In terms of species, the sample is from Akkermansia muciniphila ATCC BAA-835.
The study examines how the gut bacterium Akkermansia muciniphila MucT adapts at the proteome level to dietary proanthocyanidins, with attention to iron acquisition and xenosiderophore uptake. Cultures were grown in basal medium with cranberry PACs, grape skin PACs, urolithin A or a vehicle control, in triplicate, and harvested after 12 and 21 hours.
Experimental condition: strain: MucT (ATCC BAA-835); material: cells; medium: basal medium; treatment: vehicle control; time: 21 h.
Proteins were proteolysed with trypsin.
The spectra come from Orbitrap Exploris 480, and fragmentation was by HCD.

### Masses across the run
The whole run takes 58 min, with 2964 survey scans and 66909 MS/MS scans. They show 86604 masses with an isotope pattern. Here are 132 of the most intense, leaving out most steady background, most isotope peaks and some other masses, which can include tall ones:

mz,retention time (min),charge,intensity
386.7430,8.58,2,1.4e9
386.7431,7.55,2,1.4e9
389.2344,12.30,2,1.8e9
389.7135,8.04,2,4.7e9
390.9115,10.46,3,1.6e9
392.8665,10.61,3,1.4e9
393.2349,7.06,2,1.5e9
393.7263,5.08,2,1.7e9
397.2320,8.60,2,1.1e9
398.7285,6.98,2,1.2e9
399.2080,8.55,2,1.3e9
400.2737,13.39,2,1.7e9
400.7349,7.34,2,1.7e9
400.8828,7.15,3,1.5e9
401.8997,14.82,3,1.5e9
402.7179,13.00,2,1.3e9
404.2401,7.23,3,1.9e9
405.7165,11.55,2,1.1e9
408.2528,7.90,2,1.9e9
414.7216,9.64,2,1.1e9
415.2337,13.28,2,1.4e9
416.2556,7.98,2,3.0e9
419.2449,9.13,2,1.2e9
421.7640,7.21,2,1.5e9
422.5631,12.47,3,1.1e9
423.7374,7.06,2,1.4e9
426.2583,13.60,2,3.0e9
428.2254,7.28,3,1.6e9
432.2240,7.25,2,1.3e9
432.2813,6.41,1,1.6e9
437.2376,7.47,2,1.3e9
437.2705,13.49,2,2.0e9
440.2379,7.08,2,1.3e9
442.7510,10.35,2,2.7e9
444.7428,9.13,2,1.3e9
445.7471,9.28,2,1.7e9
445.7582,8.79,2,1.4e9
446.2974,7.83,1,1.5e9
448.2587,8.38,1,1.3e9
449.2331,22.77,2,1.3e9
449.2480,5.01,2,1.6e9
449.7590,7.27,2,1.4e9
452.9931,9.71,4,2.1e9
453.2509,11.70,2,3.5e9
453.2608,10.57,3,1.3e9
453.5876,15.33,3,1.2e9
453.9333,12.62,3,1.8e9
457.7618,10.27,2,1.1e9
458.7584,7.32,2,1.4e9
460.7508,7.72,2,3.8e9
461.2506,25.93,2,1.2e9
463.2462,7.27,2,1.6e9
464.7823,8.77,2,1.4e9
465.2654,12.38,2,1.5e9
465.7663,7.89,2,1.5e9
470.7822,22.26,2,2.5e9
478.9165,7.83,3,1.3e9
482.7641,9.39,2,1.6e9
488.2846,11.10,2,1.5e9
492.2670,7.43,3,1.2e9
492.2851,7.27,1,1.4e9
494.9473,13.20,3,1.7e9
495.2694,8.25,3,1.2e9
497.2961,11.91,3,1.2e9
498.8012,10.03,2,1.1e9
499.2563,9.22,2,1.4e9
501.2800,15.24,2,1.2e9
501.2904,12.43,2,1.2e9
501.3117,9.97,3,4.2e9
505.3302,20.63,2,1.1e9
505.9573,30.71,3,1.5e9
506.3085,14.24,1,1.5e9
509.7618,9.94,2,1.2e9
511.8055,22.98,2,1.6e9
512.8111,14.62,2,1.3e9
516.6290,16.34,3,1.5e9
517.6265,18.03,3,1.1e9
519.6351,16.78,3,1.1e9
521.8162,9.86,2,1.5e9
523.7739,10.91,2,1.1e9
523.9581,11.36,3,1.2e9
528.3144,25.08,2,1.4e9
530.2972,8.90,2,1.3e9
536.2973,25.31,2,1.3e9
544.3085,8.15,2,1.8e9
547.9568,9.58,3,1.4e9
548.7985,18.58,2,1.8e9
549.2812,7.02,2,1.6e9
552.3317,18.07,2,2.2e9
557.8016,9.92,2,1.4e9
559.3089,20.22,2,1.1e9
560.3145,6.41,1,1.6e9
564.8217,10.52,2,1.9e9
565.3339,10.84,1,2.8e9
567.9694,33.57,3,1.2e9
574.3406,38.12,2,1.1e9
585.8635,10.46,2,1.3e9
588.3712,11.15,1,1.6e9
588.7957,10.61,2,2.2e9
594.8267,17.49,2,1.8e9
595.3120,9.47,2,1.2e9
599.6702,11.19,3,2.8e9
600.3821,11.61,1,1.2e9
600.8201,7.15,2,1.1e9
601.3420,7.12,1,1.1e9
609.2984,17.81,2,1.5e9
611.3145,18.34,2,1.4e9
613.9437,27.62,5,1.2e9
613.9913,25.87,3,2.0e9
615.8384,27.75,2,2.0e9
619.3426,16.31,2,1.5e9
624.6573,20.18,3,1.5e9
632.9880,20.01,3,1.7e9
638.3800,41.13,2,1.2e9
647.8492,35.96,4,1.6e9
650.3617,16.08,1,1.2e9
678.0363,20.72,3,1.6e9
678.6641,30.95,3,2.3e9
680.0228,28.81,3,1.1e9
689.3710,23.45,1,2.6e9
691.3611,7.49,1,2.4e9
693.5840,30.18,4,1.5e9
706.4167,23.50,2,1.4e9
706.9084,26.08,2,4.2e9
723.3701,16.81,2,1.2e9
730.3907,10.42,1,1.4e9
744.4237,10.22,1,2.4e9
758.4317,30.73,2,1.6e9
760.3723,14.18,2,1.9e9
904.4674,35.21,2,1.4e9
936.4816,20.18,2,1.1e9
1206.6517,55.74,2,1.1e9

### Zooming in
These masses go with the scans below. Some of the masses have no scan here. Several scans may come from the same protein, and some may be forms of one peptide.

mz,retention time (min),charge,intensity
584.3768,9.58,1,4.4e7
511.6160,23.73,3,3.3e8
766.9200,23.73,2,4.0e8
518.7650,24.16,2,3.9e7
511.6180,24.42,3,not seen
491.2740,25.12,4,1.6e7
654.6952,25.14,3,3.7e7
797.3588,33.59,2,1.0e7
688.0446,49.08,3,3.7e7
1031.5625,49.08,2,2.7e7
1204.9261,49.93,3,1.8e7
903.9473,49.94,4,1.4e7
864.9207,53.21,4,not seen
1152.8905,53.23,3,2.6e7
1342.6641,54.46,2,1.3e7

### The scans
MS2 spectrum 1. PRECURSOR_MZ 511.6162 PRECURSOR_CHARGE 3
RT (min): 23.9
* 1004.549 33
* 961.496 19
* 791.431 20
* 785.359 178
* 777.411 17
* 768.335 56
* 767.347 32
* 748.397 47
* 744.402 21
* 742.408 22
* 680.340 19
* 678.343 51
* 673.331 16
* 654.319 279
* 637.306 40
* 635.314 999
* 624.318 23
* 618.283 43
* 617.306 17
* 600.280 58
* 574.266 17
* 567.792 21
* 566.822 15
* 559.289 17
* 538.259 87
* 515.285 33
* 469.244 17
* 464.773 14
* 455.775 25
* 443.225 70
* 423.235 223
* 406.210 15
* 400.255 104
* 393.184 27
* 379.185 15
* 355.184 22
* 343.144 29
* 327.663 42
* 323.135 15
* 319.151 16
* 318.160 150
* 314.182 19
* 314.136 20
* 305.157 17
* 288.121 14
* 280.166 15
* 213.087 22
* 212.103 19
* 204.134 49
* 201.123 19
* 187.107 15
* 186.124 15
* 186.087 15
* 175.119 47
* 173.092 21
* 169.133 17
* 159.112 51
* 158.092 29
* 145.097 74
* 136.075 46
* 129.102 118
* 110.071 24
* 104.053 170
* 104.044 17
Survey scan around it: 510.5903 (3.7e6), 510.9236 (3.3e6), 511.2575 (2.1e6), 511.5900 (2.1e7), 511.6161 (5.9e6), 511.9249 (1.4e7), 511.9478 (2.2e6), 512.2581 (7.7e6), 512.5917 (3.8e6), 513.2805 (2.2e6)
First choice: TADLKGGVLYDPVGK (confidence 90%)
Protein: Methylmalonyl-CoA mutase (Amuc_1984, B2UNS9)
Matched peaks: y1-18 129.10; immonium Y 136.08; a2 145.10; b2 173.09; y2-18 186.12; y2-17 187.11; y2 204.13; b3 288.12; y4 400.26; y5 515.29; y11^2 566.82; y6 678.34; b8 742.41; y7 791.43; y10 1004.55
Further peaks fit a co-eluting peptide: NAKEPNMLPDTFR, charge 3, m/z 511.59; its peaks: y1 175.12; b2 186.09; b3 314.18; y3 423.24; b4 443.23; y4 538.26; y5 635.31; b6 654.32; y6 748.40; b7 785.36

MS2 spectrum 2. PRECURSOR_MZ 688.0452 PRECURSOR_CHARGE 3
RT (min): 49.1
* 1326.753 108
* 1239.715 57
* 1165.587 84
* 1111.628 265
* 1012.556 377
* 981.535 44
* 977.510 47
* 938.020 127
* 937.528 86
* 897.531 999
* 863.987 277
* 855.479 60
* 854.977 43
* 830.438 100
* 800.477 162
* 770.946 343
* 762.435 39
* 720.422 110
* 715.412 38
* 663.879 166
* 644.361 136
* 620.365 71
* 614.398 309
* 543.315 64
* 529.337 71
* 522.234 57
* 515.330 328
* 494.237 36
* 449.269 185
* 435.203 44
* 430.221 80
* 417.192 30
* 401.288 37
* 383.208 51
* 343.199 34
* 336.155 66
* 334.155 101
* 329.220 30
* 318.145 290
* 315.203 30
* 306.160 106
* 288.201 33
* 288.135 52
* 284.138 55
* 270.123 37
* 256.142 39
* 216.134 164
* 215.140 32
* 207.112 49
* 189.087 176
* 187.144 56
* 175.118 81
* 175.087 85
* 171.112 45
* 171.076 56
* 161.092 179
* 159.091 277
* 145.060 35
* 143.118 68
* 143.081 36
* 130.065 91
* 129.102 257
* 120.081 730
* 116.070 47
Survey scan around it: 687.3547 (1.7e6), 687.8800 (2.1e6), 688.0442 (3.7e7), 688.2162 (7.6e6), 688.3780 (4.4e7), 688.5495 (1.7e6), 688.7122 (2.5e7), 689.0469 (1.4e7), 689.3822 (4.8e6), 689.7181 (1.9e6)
First choice: TSFWTLSKVDPWVNLLR (confidence 99%)
Protein: Methylmalonyl-CoA mutase (Amuc_1984, B2UNS9)
Matched peaks: immonium F 120.08; immonium W 159.09; a2 161.09; b2-18 171.08; y1 175.12; TL-28 internal 187.14; b2 189.09; TL internal 215.14; SK internal 216.13; PW-28 internal 256.14; WT-18 internal 270.12; PW internal 284.14; WT internal 288.14; y2 288.20; FW-28 internal 306.16; SKV internal 315.20; b3-18 318.15; LSK internal 329.22; FW internal 334.16; b3 336.16; KVD internal 343.20; PWV internal 383.21; y3 401.29; FWT-18 internal 417.19; FWT internal 435.20; y7^2 449.27; a4 494.24; y4 515.33; b4 522.23; y5 614.40; y10^2 620.37; y11^2 663.88; y12^2 720.42; y13-17^2 762.44; y13^2 770.95; y6 800.48; y14-18^2 854.98; y14-17^2 855.48; y14^2 863.99; y7 897.53; y15^2 937.53; y8 1012.56; y9 1111.63; b10 1165.59; y10 1239.72; y11 1326.75

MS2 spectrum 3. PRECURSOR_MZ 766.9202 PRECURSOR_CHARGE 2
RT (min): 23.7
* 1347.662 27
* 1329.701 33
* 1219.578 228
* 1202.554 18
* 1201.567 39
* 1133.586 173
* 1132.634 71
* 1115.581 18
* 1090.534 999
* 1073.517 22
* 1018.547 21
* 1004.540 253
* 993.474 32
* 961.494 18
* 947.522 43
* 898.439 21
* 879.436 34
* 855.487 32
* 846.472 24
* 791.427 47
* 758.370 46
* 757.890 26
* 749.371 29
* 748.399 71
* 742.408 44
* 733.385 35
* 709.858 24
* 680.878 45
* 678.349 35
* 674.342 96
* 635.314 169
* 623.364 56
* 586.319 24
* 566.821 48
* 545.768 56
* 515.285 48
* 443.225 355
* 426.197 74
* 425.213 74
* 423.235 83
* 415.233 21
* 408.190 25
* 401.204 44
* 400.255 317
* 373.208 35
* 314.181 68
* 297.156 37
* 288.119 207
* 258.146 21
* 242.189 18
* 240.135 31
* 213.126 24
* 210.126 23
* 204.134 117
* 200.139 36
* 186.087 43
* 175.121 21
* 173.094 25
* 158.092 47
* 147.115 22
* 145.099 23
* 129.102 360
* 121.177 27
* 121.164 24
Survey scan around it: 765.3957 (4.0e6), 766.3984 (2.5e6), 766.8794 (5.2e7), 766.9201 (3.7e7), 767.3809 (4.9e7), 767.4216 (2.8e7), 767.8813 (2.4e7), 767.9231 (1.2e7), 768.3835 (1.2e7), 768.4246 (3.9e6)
Same neutral mass as scan 1, in a different charge state and at about the same time. Shared peaks include that scan's b8, y2, y4, y5, y6, y7, y10 and y11^2.
First choice: TADLKGGVLYDPVGK (confidence 99%)
Protein: Methylmalonyl-CoA mutase (Amuc_1984, B2UNS9)
Matched peaks: y1-18 129.10; a2 145.10; y1 147.12; b2 173.09; y2 204.13; b3 288.12; a4 373.21; y4 400.26; b4 401.20; y5 515.29; y11^2 566.82; b6 586.32; y12^2 623.36; y6 678.35; y13^2 680.88; b8 742.41; y7 791.43; b9 855.49; y9 947.52; y10 1004.54; b10 1018.55; b11-18 1115.58; y11 1132.63; b11 1133.59; b13 1329.70
Further peaks fit a co-eluting peptide: NAKEPNMLPDTFR, charge 2, m/z 766.88; its peaks: b2 186.09; b3 314.18; y3 423.24; b4 443.23; y5 635.31; y6 748.40; y7 879.44; b8 898.44; y9 1090.53; y10 1219.58

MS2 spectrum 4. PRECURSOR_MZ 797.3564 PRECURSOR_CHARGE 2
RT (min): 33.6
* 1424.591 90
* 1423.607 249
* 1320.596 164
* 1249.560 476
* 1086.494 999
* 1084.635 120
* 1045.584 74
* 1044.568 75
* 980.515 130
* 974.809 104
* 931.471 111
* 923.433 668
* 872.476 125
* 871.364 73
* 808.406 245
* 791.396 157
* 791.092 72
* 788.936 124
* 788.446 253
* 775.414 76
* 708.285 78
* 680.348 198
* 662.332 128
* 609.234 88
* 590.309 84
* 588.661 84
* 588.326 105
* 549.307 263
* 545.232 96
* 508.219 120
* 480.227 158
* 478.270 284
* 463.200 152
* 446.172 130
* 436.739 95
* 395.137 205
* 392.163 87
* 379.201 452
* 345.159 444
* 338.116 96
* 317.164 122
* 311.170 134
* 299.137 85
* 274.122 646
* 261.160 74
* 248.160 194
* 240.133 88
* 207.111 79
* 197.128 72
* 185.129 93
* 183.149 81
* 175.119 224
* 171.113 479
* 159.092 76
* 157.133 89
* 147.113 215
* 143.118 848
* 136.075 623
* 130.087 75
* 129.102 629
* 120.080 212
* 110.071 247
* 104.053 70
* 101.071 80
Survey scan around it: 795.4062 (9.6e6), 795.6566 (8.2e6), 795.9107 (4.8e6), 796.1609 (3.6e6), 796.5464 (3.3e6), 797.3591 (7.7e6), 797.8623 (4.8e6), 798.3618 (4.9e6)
First choice: GICAYYDQMAVMTK (confidence 99%)
Protein: Methylmalonyl-CoA mutase (Amuc_1984, B2UNS9)
Matched peaks: immonium Q 101.07; immonium M 104.05; y1-18 129.10; y1-17 130.09; immonium Y 136.08; a2 143.12; y1 147.11; b2 171.11; y2 248.16; b3 274.12; a4 317.16; CAY internal 338.12; b4 345.16; y3 379.20; DQMA internal 446.17; y4 478.27; a5 480.23; b5 508.22; y5 549.31; y6-18 662.33; y6 680.35; y7 808.41; y8 923.43; y9 1086.49; y10 1249.56; y11 1320.60; y12 1423.61

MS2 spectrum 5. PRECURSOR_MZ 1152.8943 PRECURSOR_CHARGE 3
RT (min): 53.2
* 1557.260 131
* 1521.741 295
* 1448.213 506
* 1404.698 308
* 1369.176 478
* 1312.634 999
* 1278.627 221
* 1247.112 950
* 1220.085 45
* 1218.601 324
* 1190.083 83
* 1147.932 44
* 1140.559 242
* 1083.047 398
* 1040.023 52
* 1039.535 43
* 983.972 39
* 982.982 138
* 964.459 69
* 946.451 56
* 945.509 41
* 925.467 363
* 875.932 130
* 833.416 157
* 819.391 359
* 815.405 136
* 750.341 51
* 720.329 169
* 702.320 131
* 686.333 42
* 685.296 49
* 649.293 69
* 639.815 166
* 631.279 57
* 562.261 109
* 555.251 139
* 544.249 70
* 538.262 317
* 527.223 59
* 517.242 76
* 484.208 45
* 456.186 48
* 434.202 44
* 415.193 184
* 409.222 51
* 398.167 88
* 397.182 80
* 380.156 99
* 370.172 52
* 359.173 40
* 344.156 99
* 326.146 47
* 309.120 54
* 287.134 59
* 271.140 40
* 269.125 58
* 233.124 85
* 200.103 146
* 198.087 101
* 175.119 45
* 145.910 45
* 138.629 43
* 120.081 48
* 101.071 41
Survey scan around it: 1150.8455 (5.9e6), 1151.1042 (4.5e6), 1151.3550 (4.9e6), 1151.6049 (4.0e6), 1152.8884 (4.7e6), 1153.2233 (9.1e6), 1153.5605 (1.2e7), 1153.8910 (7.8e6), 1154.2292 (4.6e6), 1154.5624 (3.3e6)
First choice: GSAQAFSAIMGGVDSIDVLPFDAAVRMPDEFSR (confidence 99%)
Protein: Methylmalonyl-CoA mutase (Amuc_1984, B2UNS9)
Matched peaks: immonium Q 101.07; immonium F 120.08; y1 175.12; b3-18 198.09; AQ internal 200.10; SAQ-18 internal 269.13; AQA internal 271.14; SAQ internal 287.13; b4-18 326.15; b4 344.16; IMGG internal 359.17; b5-18 397.18; b5-17 398.17; y3 409.22; b5 415.19; QAFS internal 434.20; y4 538.26; b6-18 544.25; b6 562.26; b7-18 631.28; y11^2 639.82; b7 649.29; b8-18 702.32; b8 720.33; y6 750.34; b9-18 815.41; y14^2 819.39; b9 833.42; y15^2 875.93; y16^2 925.47; b10-18 946.45; b10 964.46; y17^2 982.98; y18^2 1039.54; y19^2 1083.05; y20^2 1140.56; y21^2 1190.08; y22^2 1218.60; y23^2 1247.11; y11 1278.63; y24^2 1312.63; y25^2 1369.18; y26^2 1404.70; y27^2 1448.21; y28^2 1521.74; y29^2 1557.26

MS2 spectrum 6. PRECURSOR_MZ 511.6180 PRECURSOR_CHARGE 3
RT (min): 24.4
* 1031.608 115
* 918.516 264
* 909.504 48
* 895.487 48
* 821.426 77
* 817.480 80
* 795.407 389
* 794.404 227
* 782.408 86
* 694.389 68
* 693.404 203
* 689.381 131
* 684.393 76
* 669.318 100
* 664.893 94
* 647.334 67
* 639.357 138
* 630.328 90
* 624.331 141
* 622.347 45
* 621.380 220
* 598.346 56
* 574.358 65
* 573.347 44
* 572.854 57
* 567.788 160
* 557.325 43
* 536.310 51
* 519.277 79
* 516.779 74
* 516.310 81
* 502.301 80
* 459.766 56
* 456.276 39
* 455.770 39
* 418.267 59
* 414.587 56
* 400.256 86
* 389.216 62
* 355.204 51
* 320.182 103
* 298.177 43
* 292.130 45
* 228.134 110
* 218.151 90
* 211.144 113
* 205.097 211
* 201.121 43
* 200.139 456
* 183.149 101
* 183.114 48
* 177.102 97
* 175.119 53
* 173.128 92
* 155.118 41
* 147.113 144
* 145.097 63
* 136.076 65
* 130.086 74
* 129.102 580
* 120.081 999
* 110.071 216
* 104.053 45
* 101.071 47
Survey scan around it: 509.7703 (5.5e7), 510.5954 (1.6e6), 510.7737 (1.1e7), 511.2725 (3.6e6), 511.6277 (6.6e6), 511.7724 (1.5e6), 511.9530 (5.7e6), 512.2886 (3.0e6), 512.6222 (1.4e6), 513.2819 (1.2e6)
First choice: TADLKGGVLYDPVGK (confidence 60%); or anything else (confidence 40%)
Protein: Methylmalonyl-CoA mutase (Amuc_1984, B2UNS9), if the peptide is right
Matched peaks: y1-18 129.10; y1-17 130.09; immonium Y 136.08; a2 145.10; y1 147.11; y4 400.26
Further peaks fit a co-eluting peptide: FGSPLITKDGVTVAK, charge 3, m/z 511.63; its peaks: b2 205.10; y2 218.15; b3 292.13; y4 418.27; y6 574.36; y7 689.38; y8 817.48; y10 1031.61

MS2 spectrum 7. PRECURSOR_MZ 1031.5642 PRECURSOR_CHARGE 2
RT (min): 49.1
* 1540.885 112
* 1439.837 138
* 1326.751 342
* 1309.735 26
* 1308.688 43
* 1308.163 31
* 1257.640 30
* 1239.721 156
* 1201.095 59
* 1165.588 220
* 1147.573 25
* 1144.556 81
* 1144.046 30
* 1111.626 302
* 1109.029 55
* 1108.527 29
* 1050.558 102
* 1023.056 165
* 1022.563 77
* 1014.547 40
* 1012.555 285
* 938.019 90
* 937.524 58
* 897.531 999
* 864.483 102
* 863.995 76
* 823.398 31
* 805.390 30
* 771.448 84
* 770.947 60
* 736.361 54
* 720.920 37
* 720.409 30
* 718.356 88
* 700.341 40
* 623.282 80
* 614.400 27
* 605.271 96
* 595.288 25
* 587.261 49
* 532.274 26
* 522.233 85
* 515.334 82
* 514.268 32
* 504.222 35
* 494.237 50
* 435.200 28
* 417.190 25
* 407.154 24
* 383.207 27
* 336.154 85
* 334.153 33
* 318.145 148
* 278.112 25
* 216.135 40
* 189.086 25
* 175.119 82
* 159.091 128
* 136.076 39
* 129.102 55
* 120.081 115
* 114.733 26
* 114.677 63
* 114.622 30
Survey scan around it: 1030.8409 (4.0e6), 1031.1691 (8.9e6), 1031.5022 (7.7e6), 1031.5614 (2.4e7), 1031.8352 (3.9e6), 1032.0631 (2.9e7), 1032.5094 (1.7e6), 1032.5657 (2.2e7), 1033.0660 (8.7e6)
The same neutral mass as scan 2, at another charge and at about the same time. Shared peaks include that scan's y7, y8, y9, y10, y11, y13^2, y14^2 and y15^2.
First choice: TSFWTLSKVDPWVNLLR (confidence 99%)
Protein: Methylmalonyl-CoA mutase (Amuc_1984, B2UNS9)
Matched peaks: immonium F 120.08; immonium W 159.09; y1 175.12; b2 189.09; SK internal 216.14; b3-18 318.15; FW internal 334.15; b3 336.15; PWV internal 383.21; FWT-18 internal 417.19; FWT internal 435.20; a4 494.24; b4-18 504.22; y4 515.33; b4 522.23; a5 595.29; b5-18 605.27; y5 614.40; b5 623.28; b6-18 718.36; b6 736.36; y13^2 770.95; y13^2 iso1 771.45; b7-18 805.39; b7 823.40; y14^2 864.00; y7 897.53; y15^2 937.52; y15^2 iso1 938.02; y8 1012.56; parent-18^2 1022.56; parent-17^2 1023.06; b9 1050.56; y9 1111.63; b10-18 1147.57; b10 1165.59; y10 1239.72; y11-17 1309.74; y11 1326.75; y12 1439.84; y13 1540.89

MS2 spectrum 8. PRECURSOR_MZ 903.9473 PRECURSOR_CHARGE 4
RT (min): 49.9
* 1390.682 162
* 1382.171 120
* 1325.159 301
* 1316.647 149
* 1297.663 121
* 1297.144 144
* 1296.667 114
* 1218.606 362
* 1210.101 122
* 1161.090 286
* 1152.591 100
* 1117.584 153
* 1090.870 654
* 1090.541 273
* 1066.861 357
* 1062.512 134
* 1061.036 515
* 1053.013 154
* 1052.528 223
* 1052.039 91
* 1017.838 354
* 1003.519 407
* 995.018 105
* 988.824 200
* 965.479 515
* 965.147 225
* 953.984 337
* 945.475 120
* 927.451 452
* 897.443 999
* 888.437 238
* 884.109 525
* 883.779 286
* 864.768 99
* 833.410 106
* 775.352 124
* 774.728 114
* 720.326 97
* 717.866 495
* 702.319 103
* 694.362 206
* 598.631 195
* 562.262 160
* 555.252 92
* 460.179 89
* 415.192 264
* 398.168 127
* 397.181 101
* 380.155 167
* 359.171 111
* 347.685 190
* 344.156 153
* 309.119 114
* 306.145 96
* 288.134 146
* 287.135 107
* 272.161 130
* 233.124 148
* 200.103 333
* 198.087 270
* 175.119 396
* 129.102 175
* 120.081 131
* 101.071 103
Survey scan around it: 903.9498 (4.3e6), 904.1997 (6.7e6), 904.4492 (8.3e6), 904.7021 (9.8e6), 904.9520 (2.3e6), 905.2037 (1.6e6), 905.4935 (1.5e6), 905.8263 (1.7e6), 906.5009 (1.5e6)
Relative to scan 5, the neutral mass is about 156.10 Da heavier. The peaks in common include that scan's b4, b5, b6, b8, b9 and y1. Shifted by that mass, divided by the ion's charge: scan 5's y4 to 694.36 (y5 here), y11^2 to 717.87 (y12^2 here), y14^2 to 897.44 (y15^2 here), y15^2 to 953.98 (y16^2 here), y16^2 to 1003.52 (y17^2 here).
First choice: GSAQAFSAIMGGVDSIDVLPFDAAVRMPDEFSRR (confidence 99%)
Protein: Methylmalonyl-CoA mutase (Amuc_1984, B2UNS9)
Matched peaks: immonium Q 101.07; immonium F 120.08; y1 175.12; b3-18 198.09; AQ internal 200.10; SAI internal 272.16; SAQ internal 287.14; AFS-18 internal 288.13; AFS internal 306.15; b4 344.16; y5^2 347.69; b5-18 397.18; b5-17 398.17; b5 415.19; b6 562.26; y15^3 598.63; y5 694.36; b8-18 702.32; y12^2 717.87; b8 720.33; b9 833.41; y23^3 864.77; y24^3 883.78; y24^3 iso1 884.11; y7-18 888.44; y15^2 897.44; y25^3 927.45; y16-17^2 945.48; y16^2 953.98; y26^3 965.15; y26^3 iso1 965.48; y27^3 988.82; y17^2 1003.52; y28^3 1017.84; y18-17^2 1052.53; y18^2 1061.04; y29^3 1066.86; y30^3 1090.54; y30^3 iso1 1090.87; y19^2 1117.58; y20^2 1161.09; y21-17^2 1210.10; y21^2 1218.61; y24-17^2 1316.65; y24^2 1325.16; y25-17^2 1382.17; y25^2 1390.68

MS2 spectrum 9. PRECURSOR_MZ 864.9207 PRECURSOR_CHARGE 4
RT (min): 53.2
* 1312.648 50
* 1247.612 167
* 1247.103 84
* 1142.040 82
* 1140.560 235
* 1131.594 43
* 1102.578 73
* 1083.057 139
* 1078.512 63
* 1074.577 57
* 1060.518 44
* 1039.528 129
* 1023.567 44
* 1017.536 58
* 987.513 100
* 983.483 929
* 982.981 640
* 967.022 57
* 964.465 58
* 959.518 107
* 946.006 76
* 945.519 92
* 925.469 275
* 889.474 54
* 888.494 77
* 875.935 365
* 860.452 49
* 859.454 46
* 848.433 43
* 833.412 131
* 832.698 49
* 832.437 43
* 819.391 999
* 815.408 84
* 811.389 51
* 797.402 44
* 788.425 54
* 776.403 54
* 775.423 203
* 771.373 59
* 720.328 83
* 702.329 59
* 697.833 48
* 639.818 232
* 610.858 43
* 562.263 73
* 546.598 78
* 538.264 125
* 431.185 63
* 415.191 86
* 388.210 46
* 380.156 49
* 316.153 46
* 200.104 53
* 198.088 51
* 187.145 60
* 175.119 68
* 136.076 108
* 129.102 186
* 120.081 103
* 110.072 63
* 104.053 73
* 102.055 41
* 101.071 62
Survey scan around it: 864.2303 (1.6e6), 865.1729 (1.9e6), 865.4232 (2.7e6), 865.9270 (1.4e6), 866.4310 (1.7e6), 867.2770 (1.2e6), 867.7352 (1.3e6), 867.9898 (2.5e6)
Same neutral mass as scan 5, at another charge and at about the same time. The peaks in common include that scan's y15^2, y16^2, y17^2, y18^2, y19^2, y20^2, y23^2 and y24^2.
First choice: GSAQAFSAIMGGVDSIDVLPFDAAVRMPDEFSR (confidence 99%)
Protein: Methylmalonyl-CoA mutase (Amuc_1984, B2UNS9)
Matched peaks: immonium Q 101.07; immonium E 102.06; immonium M 104.05; immonium F 120.08; y1 175.12; b3-18 198.09; AQ internal 200.10; DSI internal 316.15; b5 415.19; y4 538.26; y14^3 546.60; b6 562.26; y11^2 639.82; b8-18 702.33; b8 720.33; b9-18 815.41; y14^2 819.39; b9 833.41; y15^2 875.94; y16^2 925.47; b10 964.47; y17^2 982.98; y17^2 iso1 983.48; y18^2 1039.53; b12 1078.51; y19^2 1083.06; y20^2 1140.56; y23^2 1247.10; y23^2 iso1 1247.61; y24^2 1312.65

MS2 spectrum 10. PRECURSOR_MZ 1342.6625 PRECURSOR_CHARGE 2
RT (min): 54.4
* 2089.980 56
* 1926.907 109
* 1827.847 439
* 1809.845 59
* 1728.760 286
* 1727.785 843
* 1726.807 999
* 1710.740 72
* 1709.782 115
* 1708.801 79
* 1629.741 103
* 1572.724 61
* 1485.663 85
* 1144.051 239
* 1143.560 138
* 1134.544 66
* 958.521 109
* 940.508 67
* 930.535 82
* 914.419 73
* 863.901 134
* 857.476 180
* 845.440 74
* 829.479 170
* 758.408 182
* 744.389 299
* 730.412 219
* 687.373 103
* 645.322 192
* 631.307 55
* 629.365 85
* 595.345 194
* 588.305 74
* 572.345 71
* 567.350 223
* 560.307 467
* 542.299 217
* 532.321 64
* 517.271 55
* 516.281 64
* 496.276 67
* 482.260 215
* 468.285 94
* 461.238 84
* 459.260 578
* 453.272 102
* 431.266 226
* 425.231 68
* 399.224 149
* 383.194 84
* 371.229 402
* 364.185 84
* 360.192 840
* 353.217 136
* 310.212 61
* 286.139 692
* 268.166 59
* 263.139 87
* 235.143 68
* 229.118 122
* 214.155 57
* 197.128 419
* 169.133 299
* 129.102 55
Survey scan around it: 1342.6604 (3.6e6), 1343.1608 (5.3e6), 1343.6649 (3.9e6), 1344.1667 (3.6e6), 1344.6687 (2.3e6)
First choice: LDGLPVYVTPGSCGLGT(-18.01)LSM(+15.99)FLNTCK (confidence 10%); or LDGLPVYVTPGSCGLGTLSM(+15.99)FLNT(-18.01)CK (confidence 10%); or LDGLPVYVTPGS(-18.01)CGLGTLSM(+15.99)FLNTCK (confidence 10%); or LDGLPVYVTPGSCGLGTLS(-18.01)M(+15.99)FLNTCK (confidence 5%); or anything else (confidence 65%)
Protein: Methylmalonyl-CoA mutase (Amuc_1984, B2UNS9), if the peptide is right
Matched peaks, taking the likeliest candidate: y1-18 129.10; b2 229.12; GLP internal 268.17; b3 286.14; LPV internal 310.21; PVY internal 360.19; YVT internal 364.19; a4 371.23; DGLP internal 383.19; b4 399.22; PVYV internal 459.26; YVTP internal 461.24; a5 468.29; b5 496.28; PVYVT internal 560.31; a6 567.35; b6 595.35; a7 730.41; b7 758.41; a8 829.48; b8 857.48; y17^2 863.90; y18^2 914.42; a9 930.54; b9-18 940.51; b9 958.52; y22-18^2 1134.54; y22^2 1143.56; y15 1572.72; y16 1629.74; y17-17 1709.78; y17 1726.81; y18-18 1809.85; y18 1827.85; y19 1926.91; y20 2089.98

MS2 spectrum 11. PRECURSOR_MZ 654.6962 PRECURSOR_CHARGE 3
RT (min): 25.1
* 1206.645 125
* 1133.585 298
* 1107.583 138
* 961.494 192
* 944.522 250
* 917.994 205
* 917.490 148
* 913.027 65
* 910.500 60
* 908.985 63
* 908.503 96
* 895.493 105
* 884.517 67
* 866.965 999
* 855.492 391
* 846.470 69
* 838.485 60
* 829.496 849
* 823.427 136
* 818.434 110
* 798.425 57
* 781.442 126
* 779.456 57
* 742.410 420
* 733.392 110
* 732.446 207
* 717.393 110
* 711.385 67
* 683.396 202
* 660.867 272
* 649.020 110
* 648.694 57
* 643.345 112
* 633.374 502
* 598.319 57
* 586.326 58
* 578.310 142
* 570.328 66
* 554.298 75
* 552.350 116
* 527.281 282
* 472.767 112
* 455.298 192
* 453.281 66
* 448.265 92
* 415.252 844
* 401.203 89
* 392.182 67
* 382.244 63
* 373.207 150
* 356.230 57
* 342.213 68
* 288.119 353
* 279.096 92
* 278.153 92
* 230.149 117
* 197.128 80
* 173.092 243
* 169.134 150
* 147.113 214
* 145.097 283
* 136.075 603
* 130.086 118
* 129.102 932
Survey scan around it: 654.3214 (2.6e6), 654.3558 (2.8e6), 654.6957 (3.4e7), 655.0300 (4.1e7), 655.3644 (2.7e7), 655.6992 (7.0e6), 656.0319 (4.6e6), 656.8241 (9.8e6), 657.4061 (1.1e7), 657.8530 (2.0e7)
Relative to scan 1, the neutral mass is about 429.24 Da heavier. Shared peaks include that scan's b2, b3 and b8. Moved by the same mass, divided by the ion's charge: that scan's y2 to 633.37 (y6 here), y4 to 829.50 (y8 here), y5 to 944.52 (y9 here), y6 to 1107.58 (y10 here), y11^2 to 781.44 (y15^2 here).
First choice: TADLKGGVLYDPVGKAVMK (confidence 99%)
Protein: Methylmalonyl-CoA mutase (Amuc_1984, B2UNS9)
Matched peaks: y1-18 129.10; y1-17 130.09; immonium Y 136.08; a2 145.10; y1 147.11; PV-28 internal 169.13; b2 173.09; PV internal 197.13; y2 278.15; YD internal 279.10; b3 288.12; KGGV internal 342.21; LKGG internal 356.23; a4 373.21; PVGK internal 382.24; LYD internal 392.18; b4 401.20; y8^2 415.25; y4 448.27; PVGKA internal 453.28; y9^2 472.77; PVGKAV internal 552.35; y10^2 554.30; b6 586.33; y6 633.37; b7 643.35; parent-18^3 648.69; parent-17^3 649.02; y14^2 717.39; y7 732.45; b8 742.41; y15^2 781.44; y8 829.50; b9 855.49; y17^2 895.49; y9 944.52; y10 1107.58; b11 1133.59

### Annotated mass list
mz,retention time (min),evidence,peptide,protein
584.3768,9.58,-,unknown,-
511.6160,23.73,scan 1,TADLKGGVLYDPVGK,Methylmalonyl-CoA mutase (B2UNS9)
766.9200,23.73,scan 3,TADLKGGVLYDPVGK,Methylmalonyl-CoA mutase (B2UNS9)
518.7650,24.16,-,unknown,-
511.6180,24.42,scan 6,TADLKGGVLYDPVGK (uncertain),"Methylmalonyl-CoA mutase (B2UNS9), if the peptide is right"
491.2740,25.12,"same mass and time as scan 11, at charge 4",TADLKGGVLYDPVGKAVMK,Methylmalonyl-CoA mutase (B2UNS9)
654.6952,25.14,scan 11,TADLKGGVLYDPVGKAVMK,Methylmalonyl-CoA mutase (B2UNS9)
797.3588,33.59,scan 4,GICAYYDQMAVMTK,Methylmalonyl-CoA mutase (B2UNS9)
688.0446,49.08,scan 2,TSFWTLSKVDPWVNLLR,Methylmalonyl-CoA mutase (B2UNS9)
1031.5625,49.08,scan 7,TSFWTLSKVDPWVNLLR,Methylmalonyl-CoA mutase (B2UNS9)
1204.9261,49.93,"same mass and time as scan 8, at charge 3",GSAQAFSAIMGGVDSIDVLPFDAAVRMPDEFSRR,Methylmalonyl-CoA mutase (B2UNS9)
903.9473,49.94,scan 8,GSAQAFSAIMGGVDSIDVLPFDAAVRMPDEFSRR,Methylmalonyl-CoA mutase (B2UNS9)
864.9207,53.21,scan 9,GSAQAFSAIMGGVDSIDVLPFDAAVRMPDEFSR,Methylmalonyl-CoA mutase (B2UNS9)
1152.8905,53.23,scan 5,GSAQAFSAIMGGVDSIDVLPFDAAVRMPDEFSR,Methylmalonyl-CoA mutase (B2UNS9)
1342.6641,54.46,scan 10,LDGLPVYVTPGSCGLGT(-18.01)LSM(+15.99)FLNTCK (only a guess),"Methylmalonyl-CoA mutase (B2UNS9), if the peptide is right"

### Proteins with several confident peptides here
- Scans 1, 2, 3, 4, 5, 7, 8, 9 and 11: 6 peptides of Methylmalonyl-CoA mutase (Amuc_1984, B2UNS9). These scans cover residues 174-192, 200-213 and 317-367 of its 684 residues. Scans 6 and 10 may belong here too.